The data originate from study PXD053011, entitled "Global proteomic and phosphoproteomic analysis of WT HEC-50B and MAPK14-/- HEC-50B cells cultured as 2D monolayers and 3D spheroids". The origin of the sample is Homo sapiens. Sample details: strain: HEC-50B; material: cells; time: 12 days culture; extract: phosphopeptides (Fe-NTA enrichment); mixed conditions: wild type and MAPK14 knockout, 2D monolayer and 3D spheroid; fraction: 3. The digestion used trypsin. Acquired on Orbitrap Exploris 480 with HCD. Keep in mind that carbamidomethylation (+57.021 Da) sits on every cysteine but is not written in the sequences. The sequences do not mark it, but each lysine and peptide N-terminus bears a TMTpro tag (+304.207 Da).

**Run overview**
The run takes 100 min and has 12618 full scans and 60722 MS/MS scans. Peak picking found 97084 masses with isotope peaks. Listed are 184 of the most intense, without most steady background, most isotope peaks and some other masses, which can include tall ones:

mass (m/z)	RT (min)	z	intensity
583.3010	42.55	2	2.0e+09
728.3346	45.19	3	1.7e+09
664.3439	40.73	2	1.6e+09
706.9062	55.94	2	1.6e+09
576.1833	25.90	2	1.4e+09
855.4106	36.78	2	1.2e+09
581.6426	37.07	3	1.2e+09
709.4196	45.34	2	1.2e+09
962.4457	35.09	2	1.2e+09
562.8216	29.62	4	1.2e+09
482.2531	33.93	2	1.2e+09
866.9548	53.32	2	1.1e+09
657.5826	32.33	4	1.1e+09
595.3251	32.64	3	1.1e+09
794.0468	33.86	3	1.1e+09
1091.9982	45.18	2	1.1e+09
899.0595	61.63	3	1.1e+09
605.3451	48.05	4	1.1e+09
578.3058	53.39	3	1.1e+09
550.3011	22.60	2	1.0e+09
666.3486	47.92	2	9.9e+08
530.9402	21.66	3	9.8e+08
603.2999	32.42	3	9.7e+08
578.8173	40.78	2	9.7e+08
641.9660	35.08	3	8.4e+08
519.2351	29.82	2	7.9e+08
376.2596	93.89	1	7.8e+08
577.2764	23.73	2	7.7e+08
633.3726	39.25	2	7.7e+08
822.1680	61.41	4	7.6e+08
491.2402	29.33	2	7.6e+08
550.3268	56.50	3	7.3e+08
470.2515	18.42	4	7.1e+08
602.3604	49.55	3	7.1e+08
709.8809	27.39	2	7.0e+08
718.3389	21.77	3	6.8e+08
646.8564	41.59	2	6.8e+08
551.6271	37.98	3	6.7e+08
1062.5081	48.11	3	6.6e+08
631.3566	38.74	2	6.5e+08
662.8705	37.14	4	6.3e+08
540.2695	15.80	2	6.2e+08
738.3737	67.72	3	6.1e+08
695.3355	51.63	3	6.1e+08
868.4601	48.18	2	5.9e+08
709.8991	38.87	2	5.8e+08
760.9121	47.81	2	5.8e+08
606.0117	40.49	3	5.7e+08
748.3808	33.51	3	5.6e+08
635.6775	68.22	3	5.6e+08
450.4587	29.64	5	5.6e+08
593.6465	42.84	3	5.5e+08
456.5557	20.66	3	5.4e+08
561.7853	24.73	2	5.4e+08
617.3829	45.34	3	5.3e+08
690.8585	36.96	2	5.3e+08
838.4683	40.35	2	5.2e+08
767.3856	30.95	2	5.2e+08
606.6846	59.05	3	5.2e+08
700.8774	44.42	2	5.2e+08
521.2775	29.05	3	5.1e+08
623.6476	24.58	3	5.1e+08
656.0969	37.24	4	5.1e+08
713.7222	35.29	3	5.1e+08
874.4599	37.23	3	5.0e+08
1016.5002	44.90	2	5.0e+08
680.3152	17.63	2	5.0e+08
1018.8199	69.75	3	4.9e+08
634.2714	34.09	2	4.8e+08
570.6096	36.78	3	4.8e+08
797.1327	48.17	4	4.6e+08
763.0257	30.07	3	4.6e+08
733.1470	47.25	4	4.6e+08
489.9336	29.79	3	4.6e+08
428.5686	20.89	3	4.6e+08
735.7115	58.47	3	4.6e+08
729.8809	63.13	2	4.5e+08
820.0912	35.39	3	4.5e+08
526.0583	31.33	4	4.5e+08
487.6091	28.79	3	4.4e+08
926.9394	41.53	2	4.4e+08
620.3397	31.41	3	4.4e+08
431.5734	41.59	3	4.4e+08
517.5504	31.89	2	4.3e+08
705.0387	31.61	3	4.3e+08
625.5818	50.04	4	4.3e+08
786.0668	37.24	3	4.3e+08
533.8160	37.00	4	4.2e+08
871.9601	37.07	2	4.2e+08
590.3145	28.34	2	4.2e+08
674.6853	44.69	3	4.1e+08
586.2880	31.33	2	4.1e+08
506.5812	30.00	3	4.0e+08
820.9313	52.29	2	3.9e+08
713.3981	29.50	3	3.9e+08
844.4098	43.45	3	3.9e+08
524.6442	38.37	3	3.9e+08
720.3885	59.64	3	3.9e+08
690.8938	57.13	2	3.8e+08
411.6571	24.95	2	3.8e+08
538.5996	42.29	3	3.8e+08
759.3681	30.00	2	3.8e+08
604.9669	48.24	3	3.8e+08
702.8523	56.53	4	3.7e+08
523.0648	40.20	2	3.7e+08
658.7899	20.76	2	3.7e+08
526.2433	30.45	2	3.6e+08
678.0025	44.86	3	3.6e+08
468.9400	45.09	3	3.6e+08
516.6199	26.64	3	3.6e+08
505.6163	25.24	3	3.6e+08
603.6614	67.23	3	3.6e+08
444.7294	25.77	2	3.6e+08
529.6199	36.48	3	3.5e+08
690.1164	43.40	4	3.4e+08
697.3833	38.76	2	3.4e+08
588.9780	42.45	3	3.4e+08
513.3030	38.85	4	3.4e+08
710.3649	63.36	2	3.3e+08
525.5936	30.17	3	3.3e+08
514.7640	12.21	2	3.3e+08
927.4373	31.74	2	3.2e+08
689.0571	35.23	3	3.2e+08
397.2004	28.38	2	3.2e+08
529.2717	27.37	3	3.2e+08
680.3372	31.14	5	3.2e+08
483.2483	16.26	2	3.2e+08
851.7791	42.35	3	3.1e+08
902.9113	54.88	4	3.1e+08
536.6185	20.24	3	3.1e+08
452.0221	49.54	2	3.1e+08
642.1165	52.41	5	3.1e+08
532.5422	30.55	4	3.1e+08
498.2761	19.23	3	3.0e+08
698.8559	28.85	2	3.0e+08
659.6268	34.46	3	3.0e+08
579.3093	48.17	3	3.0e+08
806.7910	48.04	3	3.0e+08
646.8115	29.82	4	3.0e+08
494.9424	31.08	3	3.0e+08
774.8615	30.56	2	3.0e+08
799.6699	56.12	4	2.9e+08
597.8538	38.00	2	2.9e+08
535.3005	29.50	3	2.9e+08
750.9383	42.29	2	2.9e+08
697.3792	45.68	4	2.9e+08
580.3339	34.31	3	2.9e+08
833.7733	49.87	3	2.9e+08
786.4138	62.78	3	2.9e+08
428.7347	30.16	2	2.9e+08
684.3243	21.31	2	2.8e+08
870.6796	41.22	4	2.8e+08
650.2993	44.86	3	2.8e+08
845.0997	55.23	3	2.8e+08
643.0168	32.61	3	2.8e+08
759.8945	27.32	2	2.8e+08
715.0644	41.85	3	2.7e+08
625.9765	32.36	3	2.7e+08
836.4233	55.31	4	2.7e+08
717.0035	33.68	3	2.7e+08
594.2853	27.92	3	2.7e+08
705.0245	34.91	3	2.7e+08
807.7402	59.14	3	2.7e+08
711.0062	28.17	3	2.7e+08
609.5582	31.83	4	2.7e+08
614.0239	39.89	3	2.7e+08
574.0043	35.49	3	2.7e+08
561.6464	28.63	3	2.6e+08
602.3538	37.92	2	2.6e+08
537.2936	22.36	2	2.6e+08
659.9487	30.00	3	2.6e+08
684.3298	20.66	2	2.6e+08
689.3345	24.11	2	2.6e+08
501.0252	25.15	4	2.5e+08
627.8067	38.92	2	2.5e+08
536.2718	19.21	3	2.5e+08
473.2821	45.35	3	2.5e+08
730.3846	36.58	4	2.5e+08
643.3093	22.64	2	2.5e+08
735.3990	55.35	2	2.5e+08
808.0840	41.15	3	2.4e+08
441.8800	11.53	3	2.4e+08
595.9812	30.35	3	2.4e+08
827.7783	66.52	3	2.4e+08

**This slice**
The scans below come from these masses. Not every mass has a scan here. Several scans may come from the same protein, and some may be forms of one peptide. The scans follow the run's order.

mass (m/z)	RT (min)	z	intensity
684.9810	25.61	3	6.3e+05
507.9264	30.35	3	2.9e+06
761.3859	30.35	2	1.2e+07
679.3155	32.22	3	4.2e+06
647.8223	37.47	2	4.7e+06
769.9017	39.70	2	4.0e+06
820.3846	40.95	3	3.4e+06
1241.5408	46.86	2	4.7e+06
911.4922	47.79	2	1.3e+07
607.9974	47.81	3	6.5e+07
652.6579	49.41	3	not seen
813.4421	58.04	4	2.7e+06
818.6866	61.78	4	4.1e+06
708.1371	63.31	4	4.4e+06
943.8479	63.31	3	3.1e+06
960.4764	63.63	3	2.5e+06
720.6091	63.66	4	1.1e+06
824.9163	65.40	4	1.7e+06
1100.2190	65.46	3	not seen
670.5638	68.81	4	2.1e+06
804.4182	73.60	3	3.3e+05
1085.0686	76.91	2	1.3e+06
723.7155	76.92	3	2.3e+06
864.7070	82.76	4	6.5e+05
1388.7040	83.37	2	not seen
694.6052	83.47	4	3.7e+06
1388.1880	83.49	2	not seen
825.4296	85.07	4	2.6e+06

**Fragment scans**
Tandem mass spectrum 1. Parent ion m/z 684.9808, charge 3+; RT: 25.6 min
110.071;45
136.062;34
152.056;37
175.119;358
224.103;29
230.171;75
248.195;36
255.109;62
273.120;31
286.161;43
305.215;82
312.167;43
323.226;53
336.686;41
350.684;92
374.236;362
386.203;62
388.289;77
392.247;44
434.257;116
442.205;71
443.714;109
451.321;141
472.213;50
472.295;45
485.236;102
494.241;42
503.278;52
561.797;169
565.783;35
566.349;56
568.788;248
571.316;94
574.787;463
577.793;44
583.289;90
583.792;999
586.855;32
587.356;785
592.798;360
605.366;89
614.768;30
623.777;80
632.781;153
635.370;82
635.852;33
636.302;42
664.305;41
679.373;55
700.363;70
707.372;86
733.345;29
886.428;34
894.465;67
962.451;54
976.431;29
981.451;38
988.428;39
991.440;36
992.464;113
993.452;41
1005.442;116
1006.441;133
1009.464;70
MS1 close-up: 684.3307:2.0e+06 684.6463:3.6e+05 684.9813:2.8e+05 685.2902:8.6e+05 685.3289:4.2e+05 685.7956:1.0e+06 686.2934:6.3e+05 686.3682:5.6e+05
What each peak is:
y1+	451.321
y2+	566.349
y3+	733.345
b1+	434.257
b2+	571.316
b2++	286.161
b3+	700.363
b3++	350.684
b4++	386.203
b5+	886.428
b5++	443.714
b6++	494.241
y3-H3PO4+	635.370
y5-H2O+	976.431
b6-H2O++	485.236
imm(H)	110.071
cleaved tag	305.215
Candidate: EHEADTANM[+15.9949]S[+79.9663]DK at M+1 (95%)
From: N-alpha-acetyltransferase 15, NatA auxiliary subunit (NAA15, Q9BXJ9)

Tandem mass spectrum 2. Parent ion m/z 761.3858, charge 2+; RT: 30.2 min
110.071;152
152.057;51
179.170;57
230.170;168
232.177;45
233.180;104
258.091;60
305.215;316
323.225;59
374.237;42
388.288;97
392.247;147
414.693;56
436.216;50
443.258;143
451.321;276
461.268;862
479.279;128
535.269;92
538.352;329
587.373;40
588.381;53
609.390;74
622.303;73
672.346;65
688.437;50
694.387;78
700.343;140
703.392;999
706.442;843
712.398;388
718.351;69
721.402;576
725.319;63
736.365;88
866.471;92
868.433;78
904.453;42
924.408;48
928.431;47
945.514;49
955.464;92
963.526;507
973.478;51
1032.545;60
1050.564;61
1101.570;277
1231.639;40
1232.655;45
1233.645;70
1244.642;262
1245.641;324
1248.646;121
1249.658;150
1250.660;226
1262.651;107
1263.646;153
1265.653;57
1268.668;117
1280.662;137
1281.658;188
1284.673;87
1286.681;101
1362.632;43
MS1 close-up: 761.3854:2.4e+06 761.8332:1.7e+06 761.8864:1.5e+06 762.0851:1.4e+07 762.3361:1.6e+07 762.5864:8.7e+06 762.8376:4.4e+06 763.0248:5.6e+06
What each peak is:
y1+	451.321
y2+	538.352
y3+	609.390
y4+	706.442
y5+	866.471
y6+	963.526
b1+	392.247
y4-H2O+	688.437
y6-H2O+	945.514
y7-H3PO4+	1032.545
b2-H3PO4+	461.268
b4-H3PO4+	718.351
b7-H3PO4+	973.478
precursor-H3PO4++	712.398
cleaved tag	305.215
Candidate: SS[+79.9663]PCPASK (98%)
From: Inner centromere protein (INCENP, Q9NQS7)

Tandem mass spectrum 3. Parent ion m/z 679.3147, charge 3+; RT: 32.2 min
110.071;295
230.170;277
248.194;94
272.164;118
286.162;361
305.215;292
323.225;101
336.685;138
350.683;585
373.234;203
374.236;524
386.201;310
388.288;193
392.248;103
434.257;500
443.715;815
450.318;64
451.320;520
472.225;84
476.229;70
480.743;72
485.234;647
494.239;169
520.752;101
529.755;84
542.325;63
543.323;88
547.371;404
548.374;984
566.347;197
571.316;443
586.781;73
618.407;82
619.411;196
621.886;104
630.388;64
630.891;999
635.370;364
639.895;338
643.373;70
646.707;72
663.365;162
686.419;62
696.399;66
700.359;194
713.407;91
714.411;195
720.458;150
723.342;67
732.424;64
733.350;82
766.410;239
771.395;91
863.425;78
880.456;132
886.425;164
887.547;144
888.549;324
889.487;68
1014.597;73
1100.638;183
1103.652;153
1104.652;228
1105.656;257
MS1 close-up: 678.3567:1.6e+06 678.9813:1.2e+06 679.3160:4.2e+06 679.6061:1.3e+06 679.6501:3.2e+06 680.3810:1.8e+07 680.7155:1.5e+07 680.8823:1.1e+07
What each peak is:
y1+	451.320
y2+	566.347
y3+	733.350
b1+	434.257
b2+	571.316
b2++	286.162
b3+	700.359
b3++	350.683
b4+	771.395
b4++	386.201
b5+	886.425
b5++	443.715
b6++	494.239
b7++	529.755
b8++	586.781
y3-H3PO4+	635.370
y4-H3PO4+	766.410
y5-H3PO4+	880.456
b6-H2O++	485.234
b7-H2O++	520.752
a2+	543.323
imm(H)	110.071
cleaved tag	305.215
Candidate: EHEADTANMS[+79.9663]DK (99%)
From: N-alpha-acetyltransferase 15, NatA auxiliary subunit (NAA15, Q9BXJ9)

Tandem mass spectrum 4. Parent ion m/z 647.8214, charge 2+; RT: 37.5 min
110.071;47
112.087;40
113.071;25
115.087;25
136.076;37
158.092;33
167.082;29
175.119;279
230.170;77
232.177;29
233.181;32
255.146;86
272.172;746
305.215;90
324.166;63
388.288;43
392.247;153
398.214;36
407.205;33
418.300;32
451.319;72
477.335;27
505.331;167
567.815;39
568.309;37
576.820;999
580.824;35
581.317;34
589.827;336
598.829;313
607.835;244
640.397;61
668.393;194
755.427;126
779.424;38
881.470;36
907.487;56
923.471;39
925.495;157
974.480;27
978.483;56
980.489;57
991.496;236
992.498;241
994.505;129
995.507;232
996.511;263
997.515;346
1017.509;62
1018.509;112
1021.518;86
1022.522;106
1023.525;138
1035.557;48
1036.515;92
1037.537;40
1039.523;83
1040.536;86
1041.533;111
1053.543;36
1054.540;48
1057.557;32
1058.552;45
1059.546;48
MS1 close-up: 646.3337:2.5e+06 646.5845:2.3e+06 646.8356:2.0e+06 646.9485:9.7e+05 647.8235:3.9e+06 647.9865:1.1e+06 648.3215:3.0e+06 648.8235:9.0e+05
What each peak is:
y1+	175.119
y2+	272.172
b1+	392.247
b2+	505.331
b3+	668.393
b4+	755.427
y1-NH3+	158.092
y2-NH3+	255.146
b6-H3PO4+	925.495
a2+	477.335
a3+	640.397
precursor-H3PO4++	598.829
imm(R-NH3)	112.087
imm(Y)	136.076
cleaved tag	305.215
Candidate: SLYSTS[+79.9663]PR (98%)
From: Glutamate receptor-interacting protein 1 (GRIP1, Q9Y3R0)

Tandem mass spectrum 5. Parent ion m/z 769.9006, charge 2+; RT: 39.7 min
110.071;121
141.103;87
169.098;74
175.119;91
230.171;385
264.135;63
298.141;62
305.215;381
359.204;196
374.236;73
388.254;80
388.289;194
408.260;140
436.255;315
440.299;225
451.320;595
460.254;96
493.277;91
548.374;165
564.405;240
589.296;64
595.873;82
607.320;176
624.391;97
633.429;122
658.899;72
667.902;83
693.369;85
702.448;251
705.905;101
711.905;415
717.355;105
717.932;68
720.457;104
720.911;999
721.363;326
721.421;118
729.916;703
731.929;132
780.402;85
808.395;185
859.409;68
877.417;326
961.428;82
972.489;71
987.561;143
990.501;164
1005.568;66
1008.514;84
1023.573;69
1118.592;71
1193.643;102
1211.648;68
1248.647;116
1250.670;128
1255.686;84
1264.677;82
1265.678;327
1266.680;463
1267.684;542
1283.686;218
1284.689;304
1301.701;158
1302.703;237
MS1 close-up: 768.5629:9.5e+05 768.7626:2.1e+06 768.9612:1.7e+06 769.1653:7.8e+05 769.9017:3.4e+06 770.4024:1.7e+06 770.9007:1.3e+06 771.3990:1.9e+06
What each peak is:
y1+	451.320
y2+	564.405
b1+	436.255
b2+	493.277
b3+	607.320
b4+	721.363
b5+	808.395
y3-H3PO4+	633.429
y4-H3PO4+	720.457
y7-H3PO4+	1005.568
b6-H3PO4+	877.417
b7-H3PO4+	990.501
a1+	408.260
a4+	693.369
a5+	780.402
precursor-H3PO4++	720.911
cleaved tag	305.215
Candidate: MGNNSS[+79.9663]IK (99%)
From: Serine/threonine-protein kinase SIK3 (SIK3, Q9Y2K2)

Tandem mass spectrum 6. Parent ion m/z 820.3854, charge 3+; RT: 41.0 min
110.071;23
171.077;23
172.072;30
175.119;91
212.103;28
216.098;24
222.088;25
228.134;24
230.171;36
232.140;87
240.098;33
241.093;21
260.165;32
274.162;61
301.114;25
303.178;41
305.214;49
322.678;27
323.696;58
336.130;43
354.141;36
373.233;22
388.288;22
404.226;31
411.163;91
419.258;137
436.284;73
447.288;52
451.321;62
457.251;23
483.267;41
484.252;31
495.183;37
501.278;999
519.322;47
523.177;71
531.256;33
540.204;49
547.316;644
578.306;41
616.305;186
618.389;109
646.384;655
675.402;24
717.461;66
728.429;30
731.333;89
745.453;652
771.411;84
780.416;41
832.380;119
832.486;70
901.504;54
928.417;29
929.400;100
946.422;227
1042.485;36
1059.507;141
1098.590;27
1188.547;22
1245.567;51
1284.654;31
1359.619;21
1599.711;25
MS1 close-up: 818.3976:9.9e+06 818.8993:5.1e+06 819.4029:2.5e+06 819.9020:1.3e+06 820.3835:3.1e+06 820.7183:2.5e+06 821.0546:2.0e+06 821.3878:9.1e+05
What each peak is:
y1+	175.119
y2+	232.140
y3+	303.178
y4+	404.226
y5+	501.278
y6+	616.305
y7+	731.333
y8+	832.380
y9+	946.422
y10+	1059.507
y11+	1188.547
y12+	1245.567
y13+	1359.619
b1+	419.258
b2+	547.316
b3+	646.384
b4+	745.453
b5+	832.486
y5-H2O+	483.267
y5-NH3+	484.252
y9-H2O+	928.417
y9-NH3+	929.400
y10-NH3+	1042.485
b4-NH3+	728.429
b6-H3PO4+	901.504
a2+	519.322
a3+	618.389
a4+	717.461
internal NG	172.072
internal TN	216.098
internal QV	228.134
internal NGE	301.114
cleaved tag	305.214
Candidate: NQVVSS[+79.9663]TNGELNTDDPTAGR (85%) or NQVVSST[+79.9663]NGELNTDDPTAGR (10%)
The doubt is over which residue is modified.
From: Isoform 3 of Casein kinase I isoform gamma-3 (CSNK1G3, Q9Y6M4-3) (or a close relative)

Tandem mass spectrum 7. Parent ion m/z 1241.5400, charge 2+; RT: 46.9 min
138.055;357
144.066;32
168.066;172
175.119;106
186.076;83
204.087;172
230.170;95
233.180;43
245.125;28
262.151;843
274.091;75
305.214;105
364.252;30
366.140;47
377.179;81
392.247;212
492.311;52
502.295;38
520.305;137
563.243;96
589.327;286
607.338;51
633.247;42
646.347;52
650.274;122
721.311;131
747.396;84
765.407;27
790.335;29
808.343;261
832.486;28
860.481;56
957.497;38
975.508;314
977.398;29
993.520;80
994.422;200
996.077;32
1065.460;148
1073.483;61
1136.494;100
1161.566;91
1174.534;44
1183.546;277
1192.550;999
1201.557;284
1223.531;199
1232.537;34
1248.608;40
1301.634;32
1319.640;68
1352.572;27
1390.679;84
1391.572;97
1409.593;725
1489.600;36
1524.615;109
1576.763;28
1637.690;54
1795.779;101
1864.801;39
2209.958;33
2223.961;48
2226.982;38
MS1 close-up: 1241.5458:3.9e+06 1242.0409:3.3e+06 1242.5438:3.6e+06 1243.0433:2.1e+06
What each peak is:
y1+	175.119
y2+	262.151
y3+	377.179
y5+	563.243
y6+	650.274
y7+	721.311
y8+	808.343
y9+	994.422
y10+	1065.460
y11+	1136.494
y12+	1223.531
y13+	1352.572
y14+	1409.593
y15+	1524.615
y16+	1637.690
y18+	1795.779
b1+	392.247
b2+	520.305
b7+	1073.483
y2-NH3+	245.125
y6-NH3+	633.247
y8-H2O+	790.335
y9-NH3+	977.398
y14-H2O+	1391.572
y19-H3PO4+	1864.801
b2-H2O+	502.295
b3-H3PO4+	589.327
b4-H3PO4+	646.347
b5-H3PO4+	747.396
b6-H3PO4+	860.481
b7-H3PO4+	975.508
b9-H3PO4+	1161.566
b10-H3PO4+	1248.608
b11-H3PO4+	1319.640
b12-H3PO4+	1390.679
b13-H3PO4+	1576.763
a1+	364.252
a2+	492.311
precursor-H3PO4++	1192.550
precursor-H2O++	1232.537
cleaved tag	305.214
Candidate: SQS[+79.9663]GTLDGESAAWSASGEDSR (80%) or SQSGT[+79.9663]LDGESAAWSASGEDSR (20%)
The doubt is over which residue is modified.
From: Tuberin (TSC2, P49815)

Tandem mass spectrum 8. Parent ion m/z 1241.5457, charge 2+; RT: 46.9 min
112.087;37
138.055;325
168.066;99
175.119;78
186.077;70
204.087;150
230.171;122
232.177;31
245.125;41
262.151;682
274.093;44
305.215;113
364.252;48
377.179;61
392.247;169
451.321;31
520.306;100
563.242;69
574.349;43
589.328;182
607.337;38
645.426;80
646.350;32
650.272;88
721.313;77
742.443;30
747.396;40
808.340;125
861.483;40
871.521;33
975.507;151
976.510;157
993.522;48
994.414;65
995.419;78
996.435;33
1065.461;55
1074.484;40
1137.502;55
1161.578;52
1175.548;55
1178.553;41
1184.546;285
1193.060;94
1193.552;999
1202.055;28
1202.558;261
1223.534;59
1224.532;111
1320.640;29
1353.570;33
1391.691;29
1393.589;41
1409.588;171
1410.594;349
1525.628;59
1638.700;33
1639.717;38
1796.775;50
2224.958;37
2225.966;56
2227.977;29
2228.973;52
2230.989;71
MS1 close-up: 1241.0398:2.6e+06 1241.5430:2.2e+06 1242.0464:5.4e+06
What each peak is:
y1+	175.119
y2+	262.151
y3+	377.179
y5+	563.242
y6+	650.272
y7+	721.313
y8+	808.340
y9+	994.414
y10+	1065.461
y12+	1223.534
y14+	1409.588
b1+	392.247
b2+	520.306
b3+	607.337
y2-NH3+	245.125
b3-H2O+	589.328
b4-H2O+	646.350
b5-H3PO4+	747.396
b7-H3PO4+	975.507
b9-H3PO4+	1161.578
a1+	364.252
imm(R-NH3)	112.087
cleaved tag	305.215
b7-H3PO4+ 13C	976.510
y9+ 13C	995.419
Candidate: SQSGT[+79.9663]LDGESAAWSASGEDSR (70%) or SQS[+79.9663]GTLDGESAAWSASGEDSR (30%)
The doubt is over which residue is modified.
From: Tuberin (TSC2, P49815)

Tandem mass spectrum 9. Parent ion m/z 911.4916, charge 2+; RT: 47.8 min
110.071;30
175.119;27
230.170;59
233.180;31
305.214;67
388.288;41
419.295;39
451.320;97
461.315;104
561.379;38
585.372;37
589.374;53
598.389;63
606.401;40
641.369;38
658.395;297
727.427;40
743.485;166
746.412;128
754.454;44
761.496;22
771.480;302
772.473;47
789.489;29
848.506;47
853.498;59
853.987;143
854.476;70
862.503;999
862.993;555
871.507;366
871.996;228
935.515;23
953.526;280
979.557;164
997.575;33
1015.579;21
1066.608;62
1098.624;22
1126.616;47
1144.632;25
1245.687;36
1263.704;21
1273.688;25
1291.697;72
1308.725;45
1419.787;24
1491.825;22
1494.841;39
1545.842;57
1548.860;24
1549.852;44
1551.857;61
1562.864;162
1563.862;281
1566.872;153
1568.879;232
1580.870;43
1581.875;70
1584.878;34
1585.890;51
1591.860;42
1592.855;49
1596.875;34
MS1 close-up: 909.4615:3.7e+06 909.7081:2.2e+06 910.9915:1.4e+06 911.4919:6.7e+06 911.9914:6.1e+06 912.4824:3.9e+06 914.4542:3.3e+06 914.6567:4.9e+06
What each peak is:
y1+	451.320
y2+	598.389
y3+	727.427
y5+	953.526
y6+	1066.608
b1+	461.315
b2+	589.374
y5-H2O+	935.515
b3-H3PO4+	658.395
b4-H3PO4+	771.480
b6-H3PO4+	997.575
b7-H3PO4+	1126.616
b8-H3PO4+	1273.688
a2+	561.379
precursor-H3PO4++	862.503
cleaved tag	305.214
Candidate: RQS[+79.9663]IPEEFK (99%)
From: Glutamate receptor-interacting protein 1 (GRIP1, Q9Y3R0)

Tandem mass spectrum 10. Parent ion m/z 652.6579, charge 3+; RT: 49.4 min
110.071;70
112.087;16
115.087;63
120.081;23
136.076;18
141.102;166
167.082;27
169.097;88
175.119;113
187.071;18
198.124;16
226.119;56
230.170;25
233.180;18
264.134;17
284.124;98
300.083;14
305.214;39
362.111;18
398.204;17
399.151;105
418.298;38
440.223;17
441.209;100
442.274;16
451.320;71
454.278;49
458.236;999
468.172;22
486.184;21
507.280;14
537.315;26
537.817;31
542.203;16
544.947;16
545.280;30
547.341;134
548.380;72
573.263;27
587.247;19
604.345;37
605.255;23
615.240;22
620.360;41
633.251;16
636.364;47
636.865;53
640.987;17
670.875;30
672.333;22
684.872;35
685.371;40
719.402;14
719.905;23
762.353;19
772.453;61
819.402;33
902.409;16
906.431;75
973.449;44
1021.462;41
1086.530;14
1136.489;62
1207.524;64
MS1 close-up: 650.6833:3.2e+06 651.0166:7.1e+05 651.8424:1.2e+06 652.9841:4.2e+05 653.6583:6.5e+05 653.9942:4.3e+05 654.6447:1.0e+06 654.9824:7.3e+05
What each peak is:
y1+	175.119
y6+	762.353
b1+	418.298
b2+	547.341
b4+	772.453
y8-H3PO4+	902.409
y9-H3PO4+	973.449
y10-H3PO4+	1086.530
imm(H)	110.071
imm(R-NH3)	112.087
imm(Y)	136.076
cleaved tag	305.214
Candidate: LEPQIAS[+79.9663]ASEYAHR (85%)
From: Perilipin-3 (PLIN3, O60664)

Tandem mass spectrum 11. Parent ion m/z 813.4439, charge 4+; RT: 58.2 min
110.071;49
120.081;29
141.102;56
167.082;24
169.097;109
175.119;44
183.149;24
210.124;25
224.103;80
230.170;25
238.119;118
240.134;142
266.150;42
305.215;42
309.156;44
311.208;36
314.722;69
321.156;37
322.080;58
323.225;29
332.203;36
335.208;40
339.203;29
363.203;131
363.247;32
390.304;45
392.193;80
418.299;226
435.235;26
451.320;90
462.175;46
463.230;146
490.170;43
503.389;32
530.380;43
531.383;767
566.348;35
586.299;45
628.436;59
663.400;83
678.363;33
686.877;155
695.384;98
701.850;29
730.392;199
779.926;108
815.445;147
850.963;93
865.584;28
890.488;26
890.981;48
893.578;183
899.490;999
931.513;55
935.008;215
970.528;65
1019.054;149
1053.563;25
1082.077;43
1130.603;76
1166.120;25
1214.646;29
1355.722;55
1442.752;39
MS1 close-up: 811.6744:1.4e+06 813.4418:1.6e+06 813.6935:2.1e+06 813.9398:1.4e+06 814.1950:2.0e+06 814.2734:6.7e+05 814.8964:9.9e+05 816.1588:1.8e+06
What each peak is:
y1+	175.119
y7+	695.384
y14++	686.877
y15++	730.392
y16++	779.926
y17++	815.445
y18++	850.963
y19++	899.490
y20++	935.008
y21++	970.528
y22++	1019.054
b1+	418.299
b2+	531.383
b3+	628.436
b6+	893.578
b9+	1214.646
y7-NH3+	678.363
y9-NH3+	931.513
y14-NH3+	1355.722
y15-NH3+	1442.752
y19-H2O++	890.488
y19-NH3++	890.981
y23-H3PO4++	1053.563
y24-H3PO4++	1082.077
y25-H3PO4++	1130.603
y26-H3PO4++	1166.120
a1+	390.304
a2+	503.389
a6+	865.584
internal PA-CO	141.102
internal PA	169.097
internal PAA	240.134
internal PPA	266.150
internal PGS[+79.9663]	322.080
internal PAAV	339.203
internal PPPA	363.203
internal PAPGS[+79.9663]	490.170
cleaved tag	305.215
Candidate: LLPPPAPGS[+79.9663]PAAPAAVSPAAGQPRPPAPASR (99%)
From: Serine/threonine-protein kinase SIK3 (SIK3, Q9Y2K2)

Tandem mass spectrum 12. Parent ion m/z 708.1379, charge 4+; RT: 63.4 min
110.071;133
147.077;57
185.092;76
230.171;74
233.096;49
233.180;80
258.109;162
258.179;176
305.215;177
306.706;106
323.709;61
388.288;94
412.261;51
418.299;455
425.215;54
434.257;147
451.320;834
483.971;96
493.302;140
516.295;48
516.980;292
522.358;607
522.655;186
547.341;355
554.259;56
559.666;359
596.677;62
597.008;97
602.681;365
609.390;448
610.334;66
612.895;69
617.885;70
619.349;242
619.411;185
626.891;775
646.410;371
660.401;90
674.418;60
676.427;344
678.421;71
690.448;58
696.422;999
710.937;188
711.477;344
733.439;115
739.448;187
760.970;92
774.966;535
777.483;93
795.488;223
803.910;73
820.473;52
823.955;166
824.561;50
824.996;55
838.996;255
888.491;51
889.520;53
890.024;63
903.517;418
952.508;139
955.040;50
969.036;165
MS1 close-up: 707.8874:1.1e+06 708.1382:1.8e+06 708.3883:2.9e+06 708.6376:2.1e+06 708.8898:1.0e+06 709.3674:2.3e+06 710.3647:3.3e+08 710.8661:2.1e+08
What each peak is:
y1+	451.320
y2+	522.358
y3+	609.390
y4+	696.422
y5+	795.488
b1+	434.257
b2+	547.341
b3+	646.410
b4+	733.439
b5+	820.473
b6++	626.891
b7++	676.427
b10++	823.955
b12++	952.508
y5-H2O+	777.483
b6-H2O++	617.885
b8-H3PO4++	710.937
b9-H3PO4++	739.448
b10-H3PO4++	774.966
b11-H3PO4++	838.996
b12-H3PO4++	903.517
b13-H3PO4++	969.036
internal QE	258.109
internal SKV	619.411
cleaved tag	305.215
Candidate: ELVSSKVS[+79.9663]GAQEMVSSAK (98%)
From: Perilipin-3 (PLIN3, O60664)

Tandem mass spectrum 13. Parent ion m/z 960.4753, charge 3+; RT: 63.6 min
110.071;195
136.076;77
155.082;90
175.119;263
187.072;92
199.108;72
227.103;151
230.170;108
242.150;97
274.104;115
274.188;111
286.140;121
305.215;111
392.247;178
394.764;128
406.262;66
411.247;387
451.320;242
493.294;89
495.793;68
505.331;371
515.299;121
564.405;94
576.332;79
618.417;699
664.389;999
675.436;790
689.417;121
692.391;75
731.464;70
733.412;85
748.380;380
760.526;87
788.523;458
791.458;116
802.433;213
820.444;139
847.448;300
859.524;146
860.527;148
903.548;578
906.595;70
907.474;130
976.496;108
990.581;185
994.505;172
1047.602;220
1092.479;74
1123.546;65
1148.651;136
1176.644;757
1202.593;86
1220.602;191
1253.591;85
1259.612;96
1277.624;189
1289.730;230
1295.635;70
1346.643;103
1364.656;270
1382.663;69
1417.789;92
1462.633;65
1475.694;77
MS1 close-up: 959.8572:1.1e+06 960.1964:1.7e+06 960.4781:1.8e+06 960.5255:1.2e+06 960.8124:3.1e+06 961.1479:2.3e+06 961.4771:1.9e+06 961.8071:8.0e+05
What each peak is:
y1+	175.119
y2+	274.188
y3+	411.247
y6+	664.389
y10+	1092.479
y14+	1462.633
b1+	392.247
b2+	505.331
b3+	618.417
b4+	675.436
b5+	788.523
b6+	903.548
b7+	990.581
b8+	1047.602
b9+	1176.644
b10+	1289.730
b11+	1417.789
y4-NH3+	493.294
y7-H3PO4+	733.412
y8-H3PO4+	820.444
y9-H3PO4+	907.474
y10-H3PO4+	994.505
y11-H3PO4+	1123.546
y12-H3PO4+	1220.602
y13-H3PO4+	1277.624
y14-H3PO4+	1364.656
a5+	760.526
a9+	1148.651
internal GP	155.082
internal GE	187.072
internal PE-CO	199.108
internal PE	227.103
internal LQ	242.150
internal SGE	274.104
internal GLD	286.140
imm(H)	110.071
cleaved tag	305.215
Candidate: SLLGLDSGELQSGPESSSS[+79.9663]PGVHVR (95%)
From: Tuberin (TSC2, P49815)

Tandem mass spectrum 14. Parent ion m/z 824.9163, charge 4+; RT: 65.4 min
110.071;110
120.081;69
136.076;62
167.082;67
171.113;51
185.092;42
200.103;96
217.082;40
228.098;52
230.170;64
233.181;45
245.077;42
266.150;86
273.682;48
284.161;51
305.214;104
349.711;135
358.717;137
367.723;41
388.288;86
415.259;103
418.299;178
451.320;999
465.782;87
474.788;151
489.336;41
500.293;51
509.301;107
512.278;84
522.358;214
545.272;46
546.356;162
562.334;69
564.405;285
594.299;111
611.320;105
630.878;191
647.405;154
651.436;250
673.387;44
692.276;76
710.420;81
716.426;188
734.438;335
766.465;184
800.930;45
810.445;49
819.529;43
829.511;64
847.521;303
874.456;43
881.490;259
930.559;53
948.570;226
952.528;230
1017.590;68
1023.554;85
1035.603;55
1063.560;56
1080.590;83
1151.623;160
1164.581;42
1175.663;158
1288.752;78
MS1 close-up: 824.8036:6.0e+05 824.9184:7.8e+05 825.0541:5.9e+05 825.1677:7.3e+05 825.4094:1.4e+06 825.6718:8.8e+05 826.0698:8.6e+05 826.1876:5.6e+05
What each peak is:
y1+	451.320
y2+	564.405
y3+	651.436
y4+	766.465
y5+	881.490
y6+	952.528
y7+	1080.590
y8+	1151.623
b1+	418.299
b2+	546.356
b3+	647.405
b4+	734.438
b5+	847.521
b6+	948.570
b7+	1035.603
y7-NH3+	1063.560
b4-H2O+	716.426
b5-H2O+	829.511
b6-H2O+	930.559
b7-H2O+	1017.590
b9-H3PO4+	1175.663
b10-H3PO4+	1288.752
a5+	819.529
internal LG	171.113
internal AQ	200.103
internal DE-CO	217.082
internal DE	245.077
cleaved tag	305.214
Candidate: IQTSLTSAS[+79.9663]LGSADENSVAQADDSLK (80%) or IQTSLTS[+79.9663]ASLGSADENSVAQADDSLK (15%)
The doubt is over which residue is modified.
From: Tuberin (TSC2, P49815)

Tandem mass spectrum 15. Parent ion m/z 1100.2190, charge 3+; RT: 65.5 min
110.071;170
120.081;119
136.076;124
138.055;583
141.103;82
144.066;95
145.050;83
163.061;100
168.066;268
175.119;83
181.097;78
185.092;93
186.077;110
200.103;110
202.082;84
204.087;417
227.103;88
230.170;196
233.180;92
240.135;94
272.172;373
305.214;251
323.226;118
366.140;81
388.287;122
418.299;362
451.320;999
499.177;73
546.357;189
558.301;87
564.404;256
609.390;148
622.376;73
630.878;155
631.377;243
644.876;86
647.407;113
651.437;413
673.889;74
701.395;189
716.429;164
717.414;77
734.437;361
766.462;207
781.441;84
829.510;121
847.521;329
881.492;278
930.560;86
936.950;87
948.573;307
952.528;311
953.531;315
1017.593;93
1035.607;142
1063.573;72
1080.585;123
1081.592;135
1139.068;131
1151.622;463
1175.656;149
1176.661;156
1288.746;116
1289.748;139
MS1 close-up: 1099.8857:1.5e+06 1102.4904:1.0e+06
What each peak is:
y1+	451.320
y2+	564.404
y3+	651.437
y4+	766.462
y5+	881.492
y6+	952.528
y7+	1080.585
y8+	1151.622
b1+	418.299
b2+	546.357
b3+	647.407
b4+	734.437
b5+	847.521
b6+	948.573
b7+	1035.607
b4-H2O+	716.429
b4-NH3+	717.414
b5-H2O+	829.510
b6-H2O+	930.560
b7-H2O+	1017.593
b9-H3PO4+	1175.656
b10-H3PO4+	1288.746
internal AQ	200.103
internal NS	202.082
cleaved tag	305.214
y6+ 13C	953.531
y7+ 13C	1081.592
b9-H3PO4+ 13C	1176.661
b10-H3PO4+ 13C	1289.748
Candidate: IQTSLTSAS[+79.9663]LGSADENSVAQADDSLK at M+2 (90%) or IQTSLTS[+79.9663]ASLGSADENSVAQADDSLK at M+2 (5%)
The doubt is over which residue is modified.
From: Tuberin (TSC2, P49815)

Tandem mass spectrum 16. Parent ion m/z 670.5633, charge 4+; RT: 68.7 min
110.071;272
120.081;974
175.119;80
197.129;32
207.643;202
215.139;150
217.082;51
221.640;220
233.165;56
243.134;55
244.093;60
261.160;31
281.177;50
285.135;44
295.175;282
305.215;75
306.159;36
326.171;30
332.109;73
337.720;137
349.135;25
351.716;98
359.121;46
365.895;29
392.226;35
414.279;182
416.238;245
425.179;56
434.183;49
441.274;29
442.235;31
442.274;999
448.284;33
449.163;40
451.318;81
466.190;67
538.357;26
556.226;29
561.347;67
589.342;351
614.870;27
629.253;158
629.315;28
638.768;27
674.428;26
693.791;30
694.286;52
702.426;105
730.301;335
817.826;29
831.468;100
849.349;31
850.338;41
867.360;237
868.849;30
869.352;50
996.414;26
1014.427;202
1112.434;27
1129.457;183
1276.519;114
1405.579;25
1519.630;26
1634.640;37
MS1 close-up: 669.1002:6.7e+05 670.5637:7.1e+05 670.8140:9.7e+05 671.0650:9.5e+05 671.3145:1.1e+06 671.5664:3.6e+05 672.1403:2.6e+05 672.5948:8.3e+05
What each peak is:
y1+	175.119
y2+	306.159
y3+	466.190
y4+	629.253
y5+	730.301
y6+	867.360
y6++	434.183
y7+	1014.427
y8+	1129.457
y9+	1276.519
y9++	638.768
y12+	1634.640
y12++	817.826
b1+	442.274
b1++	221.640
b2+	589.342
b2++	295.175
b3+	702.426
b3++	351.716
b4+	831.468
b4++	416.238
y3-NH3+	449.163
y6-H2O+	849.349
y6-NH3+	850.338
y6-H2O++	425.179
y7-H2O+	996.414
y8-NH3+	1112.434
y8-H2O++	556.226
y10-H2O++	693.791
y10-NH3++	694.286
a1+	414.279
a2+	561.347
a3+	674.428
internal IT-H2O	197.129
internal IT	215.139
internal TD	217.082
internal FI-CO	233.165
internal IE	243.134
internal DQ	244.093
internal FI	261.160
internal FH	285.135
internal TDD	332.109
internal DDQ	359.121
imm(H)	110.071
imm(F)	120.081
cleaved tag	305.215
Candidate: HFIEITDDQFDFHTYCMR (99%)
From: N-alpha-acetyltransferase 15, NatA auxiliary subunit (NAA15, Q9BXJ9)

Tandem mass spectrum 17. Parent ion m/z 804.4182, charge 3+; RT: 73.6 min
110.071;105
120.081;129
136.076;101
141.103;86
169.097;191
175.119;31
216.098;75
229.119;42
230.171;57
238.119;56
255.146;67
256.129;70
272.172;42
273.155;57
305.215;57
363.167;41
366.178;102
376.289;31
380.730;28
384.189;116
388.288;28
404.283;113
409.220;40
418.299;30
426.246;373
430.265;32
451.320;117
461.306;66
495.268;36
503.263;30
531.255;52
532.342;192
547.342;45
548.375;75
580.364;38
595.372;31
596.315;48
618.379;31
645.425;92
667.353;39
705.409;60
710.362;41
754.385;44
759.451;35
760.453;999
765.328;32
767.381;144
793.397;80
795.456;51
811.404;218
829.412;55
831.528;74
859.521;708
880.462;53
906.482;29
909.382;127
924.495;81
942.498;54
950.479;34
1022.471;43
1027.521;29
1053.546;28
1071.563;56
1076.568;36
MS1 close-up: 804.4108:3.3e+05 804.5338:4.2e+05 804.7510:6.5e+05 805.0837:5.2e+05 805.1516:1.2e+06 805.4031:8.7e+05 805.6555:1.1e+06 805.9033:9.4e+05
What each peak is:
y1+	175.119
y2+	272.172
y4+	426.246
y7+	765.328
y9+	909.382
y10+	1022.471
b1+	404.283
b2+	461.306
b3+	532.342
b4+	645.425
b5+	760.453
b6+	859.521
y2-NH3+	255.146
y4-NH3+	409.220
y5-H3PO4+	495.268
y6-H3PO4+	596.315
y7-H3PO4+	667.353
y8-H3PO4+	754.385
y9-H3PO4+	811.404
y10-H3PO4+	924.495
y11-H3PO4+	1071.563
a1+	376.289
a6+	831.528
internal PA-CO	141.103
internal PA	169.097
internal SQ	216.098
internal LD	229.119
internal PAS-H2O	238.119
internal PAS	256.129
internal SQF	363.167
internal PASQ	384.189
internal PASQF	531.255
imm(F)	120.081
cleaved tag	305.215
Candidate: VGALDVPASQFLGSATS[+79.9663]PGPR (98%)
From: Tuberin (TSC2, P49815)

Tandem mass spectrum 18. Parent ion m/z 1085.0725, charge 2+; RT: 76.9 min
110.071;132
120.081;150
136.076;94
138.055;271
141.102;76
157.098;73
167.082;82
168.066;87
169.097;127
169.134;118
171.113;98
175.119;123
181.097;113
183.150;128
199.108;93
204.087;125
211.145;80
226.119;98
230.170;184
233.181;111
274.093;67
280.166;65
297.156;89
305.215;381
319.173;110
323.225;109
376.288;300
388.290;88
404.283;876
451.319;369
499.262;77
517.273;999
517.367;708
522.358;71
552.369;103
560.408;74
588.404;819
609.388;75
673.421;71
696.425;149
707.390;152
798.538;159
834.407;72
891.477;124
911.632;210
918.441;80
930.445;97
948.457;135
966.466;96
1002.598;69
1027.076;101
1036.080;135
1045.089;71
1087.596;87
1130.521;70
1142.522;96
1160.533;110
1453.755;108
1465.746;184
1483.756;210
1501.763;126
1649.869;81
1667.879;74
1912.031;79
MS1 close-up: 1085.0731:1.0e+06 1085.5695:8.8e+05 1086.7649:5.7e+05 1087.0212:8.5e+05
What each peak is:
y1+	175.119
y3+	319.173
y5+	517.273
b1+	404.283
b2+	517.367
b3+	588.404
b5+	798.538
b6+	911.632
y5-H2O+	499.262
y8-H3PO4+	834.407
y9-H3PO4+	948.457
y11-H3PO4+	1160.533
y14-H3PO4+	1483.756
y16-H3PO4+	1667.879
a1+	376.288
a3+	560.408
precursor-H3PO4++	1036.080
internal AP-CO	141.102
internal AP	169.097
internal PT-CO	171.113
internal PT-H2O	181.097
internal PI-CO	183.150
internal PT	199.108
internal PI	211.145
imm(F)	120.081
cleaved tag	305.215
Candidate: VLAPILPDNFST[+79.9663]PTGSR (85%) or VLAPILPDNFS[+79.9663]TPTGSR (15%)
The doubt is over which residue is modified.
From: Inner centromere protein (INCENP, Q9NQS7)

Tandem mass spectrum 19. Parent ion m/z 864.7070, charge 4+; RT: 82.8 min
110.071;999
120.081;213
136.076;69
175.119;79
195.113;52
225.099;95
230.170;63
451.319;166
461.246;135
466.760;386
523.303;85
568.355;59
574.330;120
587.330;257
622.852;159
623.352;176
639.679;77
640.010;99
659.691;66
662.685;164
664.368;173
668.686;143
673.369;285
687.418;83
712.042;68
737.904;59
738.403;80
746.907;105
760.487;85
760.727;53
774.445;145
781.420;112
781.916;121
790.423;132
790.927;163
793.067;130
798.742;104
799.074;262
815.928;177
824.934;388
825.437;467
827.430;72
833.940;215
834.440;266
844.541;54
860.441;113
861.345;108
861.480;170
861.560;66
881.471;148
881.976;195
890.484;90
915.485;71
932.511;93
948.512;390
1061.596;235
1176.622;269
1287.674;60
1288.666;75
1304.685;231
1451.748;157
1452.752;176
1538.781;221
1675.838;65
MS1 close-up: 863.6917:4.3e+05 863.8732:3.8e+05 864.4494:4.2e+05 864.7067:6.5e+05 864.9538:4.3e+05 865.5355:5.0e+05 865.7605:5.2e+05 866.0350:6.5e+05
What each peak is:
y1+	175.119
y4+	461.246
y5+	574.330
y6+	687.418
y7+	774.445
y8+	861.480
y9+	948.512
y10+	1061.596
y11+	1176.622
y12+	1304.685
y13+	1451.748
y14+	1538.781
y15+	1675.838
b5+	932.511
b5++	466.760
b6++	523.303
b7++	587.330
b8++	622.852
b9++	673.369
b10++	746.907
b11++	790.423
b12++	833.940
b13++	890.484
b14+++	639.679
b15+++	668.686
b18+++	798.742
b5-NH3+	915.485
b9-H2O++	664.368
b10-H2O++	737.904
b11-H2O++	781.420
b11-NH3++	781.916
b12-H2O++	824.934
b13-H2O++	881.471
b13-NH3++	881.976
b20-H2O++	1288.666
internal HS	225.099
imm(H)	110.071
imm(F)	120.081
b8++ 13C	623.352
b14+++ 13C	640.010
b10-H2O++ 13C	738.403
b11++ 13C	790.927
b18+++ 13C	799.074
b12-H2O++ 13C	825.437
b12++ 13C	834.440
y13+ 13C	1452.752
Candidate: RQVEDLQATFSSIHSFQDLSSSILAQSR at M+1 (99%)
From: Perilipin-3 (PLIN3, O60664)

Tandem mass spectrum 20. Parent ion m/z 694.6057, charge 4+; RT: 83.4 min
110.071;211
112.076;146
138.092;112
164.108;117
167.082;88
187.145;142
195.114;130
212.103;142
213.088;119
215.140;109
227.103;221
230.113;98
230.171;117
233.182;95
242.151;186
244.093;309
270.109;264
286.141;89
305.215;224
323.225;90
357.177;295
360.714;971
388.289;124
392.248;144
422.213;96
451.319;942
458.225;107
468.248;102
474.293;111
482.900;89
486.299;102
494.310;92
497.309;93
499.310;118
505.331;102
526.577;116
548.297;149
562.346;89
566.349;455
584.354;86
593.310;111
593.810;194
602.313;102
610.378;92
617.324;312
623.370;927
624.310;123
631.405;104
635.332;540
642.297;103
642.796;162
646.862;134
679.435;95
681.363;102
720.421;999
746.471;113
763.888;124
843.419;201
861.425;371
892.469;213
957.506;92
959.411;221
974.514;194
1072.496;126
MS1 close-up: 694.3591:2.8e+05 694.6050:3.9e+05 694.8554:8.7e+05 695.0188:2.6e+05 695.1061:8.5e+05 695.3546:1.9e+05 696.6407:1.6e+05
What each peak is:
y1+	451.319
y2+	566.349
y3+	623.370
y4+	720.421
y4++	360.714
y6+	892.469
y10++	681.363
b1+	392.248
b6+	959.411
b7+	1072.496
b3-H2O+	548.297
b4-H3PO4+	635.332
b6-H3PO4+	861.425
b7-H3PO4+	974.514
internal TL-CO	187.145
internal QT-H2O	212.103
internal DP	213.088
internal TL	215.140
internal PE	227.103
internal QT	230.113
internal LQ	242.151
internal QD	244.093
internal GDP	270.109
internal LGD	286.141
internal LQD	357.177
internal TLQD	458.225
internal PELQ	468.248
cleaved tag	305.215
Candidate: SSSS[+79.9663]PELQTLQDILGDPGDK (50%) or SSS[+79.9663]SPELQTLQDILGDPGDK (30%) or SS[+79.9663]SSPELQTLQDILGDPGDK (20%)
The doubt is over which residue is modified.
From: Tuberin (TSC2, P49815)

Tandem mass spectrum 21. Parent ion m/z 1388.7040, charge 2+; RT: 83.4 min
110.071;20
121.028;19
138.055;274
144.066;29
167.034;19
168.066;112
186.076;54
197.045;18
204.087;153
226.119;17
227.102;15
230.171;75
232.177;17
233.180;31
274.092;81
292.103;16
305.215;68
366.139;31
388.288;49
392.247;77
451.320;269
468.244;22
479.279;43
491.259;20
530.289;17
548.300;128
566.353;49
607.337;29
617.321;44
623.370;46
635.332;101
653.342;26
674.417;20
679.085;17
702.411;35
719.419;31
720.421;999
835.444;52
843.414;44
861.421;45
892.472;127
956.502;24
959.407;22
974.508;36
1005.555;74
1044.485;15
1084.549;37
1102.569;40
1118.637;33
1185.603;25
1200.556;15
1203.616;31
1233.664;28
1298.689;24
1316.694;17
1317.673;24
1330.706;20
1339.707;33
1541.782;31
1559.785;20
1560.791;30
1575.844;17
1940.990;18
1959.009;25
What each peak is:
y1+	451.320
y2+	566.353
y3+	623.370
y4+	720.421
y5+	835.444
y6+	892.472
y7+	1005.555
y8+	1118.637
y9+	1233.664
y12+	1575.844
b1+	392.247
b2+	479.279
b6+	959.407
b8+	1200.556
y4-H2O+	702.411
b3-H2O+	548.300
b4-H3PO4+	635.332
b6-H3PO4+	861.421
b7-H3PO4+	974.508
b8-H3PO4+	1102.569
b9-H3PO4+	1203.616
b10-H3PO4+	1316.694
b12-H3PO4+	1559.785
internal PE	227.102
internal PELQ	468.244
cleaved tag	305.215
b12-H3PO4+ 13C	1560.791
Candidate: SSSS[+79.9663]PELQTLQDILGDPGDK at M+1 (55%) or SSS[+79.9663]SPELQTLQDILGDPGDK at M+1 (40%)
The doubt is over which residue is modified.
From: Tuberin (TSC2, P49815)

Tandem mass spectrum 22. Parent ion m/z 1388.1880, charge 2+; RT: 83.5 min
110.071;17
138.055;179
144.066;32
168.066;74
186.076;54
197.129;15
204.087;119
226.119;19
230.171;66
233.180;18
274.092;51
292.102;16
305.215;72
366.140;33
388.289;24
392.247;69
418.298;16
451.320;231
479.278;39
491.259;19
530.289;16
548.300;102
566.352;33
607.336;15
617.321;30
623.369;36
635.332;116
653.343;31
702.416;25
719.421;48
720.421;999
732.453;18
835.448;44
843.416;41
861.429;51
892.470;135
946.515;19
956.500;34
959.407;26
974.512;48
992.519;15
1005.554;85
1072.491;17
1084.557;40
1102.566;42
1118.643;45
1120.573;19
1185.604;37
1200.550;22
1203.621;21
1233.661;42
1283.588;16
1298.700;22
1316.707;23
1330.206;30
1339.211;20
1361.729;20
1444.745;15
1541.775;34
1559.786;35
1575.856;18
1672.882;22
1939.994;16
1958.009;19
What each peak is:
y1+	451.320
y2+	566.352
y3+	623.369
y4+	720.421
y5+	835.448
y6+	892.470
y7+	1005.554
y8+	1118.643
y9+	1233.661
y10+	1361.729
y12+	1575.856
b1+	392.247
b2+	479.278
b6+	959.407
b7+	1072.491
b8+	1200.550
y4-H2O+	702.416
b3-H2O+	548.300
b4-H3PO4+	635.332
b6-H3PO4+	861.429
b7-H3PO4+	974.512
b8-H3PO4+	1102.566
b9-H3PO4+	1203.621
b9-H2O+	1283.588
b10-H3PO4+	1316.707
b12-H3PO4+	1559.786
b13-H3PO4+	1672.882
b16-H3PO4+	1958.009
precursor-H3PO4++	1339.211
cleaved tag	305.215
Candidate: SSSS[+79.9663]PELQTLQDILGDPGDK (50%) or SSS[+79.9663]SPELQTLQDILGDPGDK (35%)
The doubt is over which residue is modified.
From: Tuberin (TSC2, P49815)

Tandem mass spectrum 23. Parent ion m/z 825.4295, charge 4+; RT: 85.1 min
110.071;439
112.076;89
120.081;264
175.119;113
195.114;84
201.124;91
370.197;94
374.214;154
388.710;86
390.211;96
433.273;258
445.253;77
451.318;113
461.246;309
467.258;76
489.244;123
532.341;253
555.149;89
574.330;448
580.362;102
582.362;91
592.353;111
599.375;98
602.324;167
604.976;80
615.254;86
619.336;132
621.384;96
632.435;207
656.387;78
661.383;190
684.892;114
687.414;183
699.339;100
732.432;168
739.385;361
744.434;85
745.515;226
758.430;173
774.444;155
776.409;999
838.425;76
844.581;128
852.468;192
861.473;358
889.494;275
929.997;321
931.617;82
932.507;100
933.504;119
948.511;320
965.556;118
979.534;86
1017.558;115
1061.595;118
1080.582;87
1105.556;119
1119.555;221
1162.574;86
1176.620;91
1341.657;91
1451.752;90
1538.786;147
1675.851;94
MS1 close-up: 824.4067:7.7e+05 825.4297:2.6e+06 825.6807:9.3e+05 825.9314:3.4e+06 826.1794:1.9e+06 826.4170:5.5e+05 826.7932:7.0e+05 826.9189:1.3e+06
What each peak is:
y1+	175.119
y3+	390.211
y4+	461.246
y5+	574.330
y6+	687.414
y7+	774.444
y8+	861.473
y9+	948.511
y10+	1061.595
y11+	1176.620
y13+	1451.752
y14+	1538.786
y15+	1675.851
y15++	838.425
b1+	433.273
b2+	532.341
b3+	661.383
b4+	776.409
b5+	889.494
b6+	1017.558
b17++	1119.555
internal SI	201.124
imm(H)	110.071
imm(F)	120.081
Candidate: QVEDLQATFSSIHSFQDLSSSILAQSR (99%)
From: Perilipin-3 (PLIN3, O60664)

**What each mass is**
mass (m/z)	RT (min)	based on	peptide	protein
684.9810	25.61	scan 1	EHEADTANM[+15.9949]S[+79.9663]DK at M+1	NAA15
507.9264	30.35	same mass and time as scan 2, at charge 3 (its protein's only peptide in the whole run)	SS[+79.9663]PCPASK	INCENP (rests on one peptide)
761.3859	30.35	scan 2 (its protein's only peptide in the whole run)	SS[+79.9663]PCPASK	INCENP (rests on one peptide)
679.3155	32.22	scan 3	EHEADTANMS[+79.9663]DK	NAA15
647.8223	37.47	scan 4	SLYSTS[+79.9663]PR	GRIP1
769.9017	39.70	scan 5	MGNNSS[+79.9663]IK	SIK3
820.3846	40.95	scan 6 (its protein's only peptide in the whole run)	NQVVSS[+79.9663]TNGELNTDDPTAGR (site uncertain)	CSNK1G3 (or a close relative) (rests on one peptide)
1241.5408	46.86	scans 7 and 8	SQS[+79.9663]GTLDGESAAWSASGEDSR (site uncertain)	TSC2
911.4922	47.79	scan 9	RQS[+79.9663]IPEEFK	GRIP1
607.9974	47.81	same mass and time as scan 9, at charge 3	RQS[+79.9663]IPEEFK	GRIP1
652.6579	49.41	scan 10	LEPQIAS[+79.9663]ASEYAHR	PLIN3
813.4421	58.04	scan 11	LLPPPAPGS[+79.9663]PAAPAAVSPAAGQPRPPAPASR	SIK3
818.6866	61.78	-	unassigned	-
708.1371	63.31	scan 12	ELVSSKVS[+79.9663]GAQEMVSSAK	PLIN3
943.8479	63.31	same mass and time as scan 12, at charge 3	ELVSSKVS[+79.9663]GAQEMVSSAK	PLIN3
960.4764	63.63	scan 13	SLLGLDSGELQSGPESSSS[+79.9663]PGVHVR	TSC2
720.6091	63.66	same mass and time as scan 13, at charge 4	SLLGLDSGELQSGPESSSS[+79.9663]PGVHVR	TSC2
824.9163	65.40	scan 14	IQTSLTSAS[+79.9663]LGSADENSVAQADDSLK (site uncertain)	TSC2
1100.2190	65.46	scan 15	IQTSLTSAS[+79.9663]LGSADENSVAQADDSLK at M+2 (site uncertain)	TSC2
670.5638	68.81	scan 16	HFIEITDDQFDFHTYCMR	NAA15
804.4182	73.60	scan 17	VGALDVPASQFLGSATS[+79.9663]PGPR	TSC2
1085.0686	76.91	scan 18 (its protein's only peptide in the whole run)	VLAPILPDNFST[+79.9663]PTGSR (site uncertain)	INCENP (rests on one peptide)
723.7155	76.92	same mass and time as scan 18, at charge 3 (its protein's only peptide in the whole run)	VLAPILPDNFST[+79.9663]PTGSR (site uncertain)	INCENP (rests on one peptide)
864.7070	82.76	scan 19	RQVEDLQATFSSIHSFQDLSSSILAQSR at M+1	PLIN3
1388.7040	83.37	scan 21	SSSS[+79.9663]PELQTLQDILGDPGDK at M+1 (site uncertain)	TSC2
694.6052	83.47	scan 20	SSSS[+79.9663]PELQTLQDILGDPGDK (site uncertain)	TSC2
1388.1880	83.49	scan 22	SSSS[+79.9663]PELQTLQDILGDPGDK (site uncertain)	TSC2
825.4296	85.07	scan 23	QVEDLQATFSSIHSFQDLSSSILAQSR	PLIN3

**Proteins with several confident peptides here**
- Scans 1, 3 and 16: 2 peptides of N-alpha-acetyltransferase 15, NatA auxiliary subunit (NAA15, Q9BXJ9). These scans cover residues 514-531 and 579-590 of its 866 residues.
- Scans 2 and 18: 2 peptides of Inner centromere protein (INCENP, Q9NQS7). These scans cover residues 281-297 and 480-487 of its 918 residues.
- Scans 4 and 9: 2 peptides of Glutamate receptor-interacting protein 1 (GRIP1, Q9Y3R0). These scans cover residues 41-49 and 428-435 of its 1128 residues.
- Scans 5 and 11: 2 peptides of Serine/threonine-protein kinase SIK3 (SIK3, Q9Y2K2). These scans cover residues 26-56 and 642-649 of its 1321 residues.
- Scans 7, 8, 13, 14, 15, 17, 20, 21 and 22: 5 peptides of Tuberin (TSC2, P49815). These scans cover residues 991-1016, 1079-1103, 1139-1159, 1385-1404 and 1418-1438 of its 1807 residues.
- Scans 10, 12, 19 and 23: 4 peptides of Perilipin-3 (PLIN3, O60664). These scans cover residues 85-98, 123-140 and 364-391 of its 434 residues.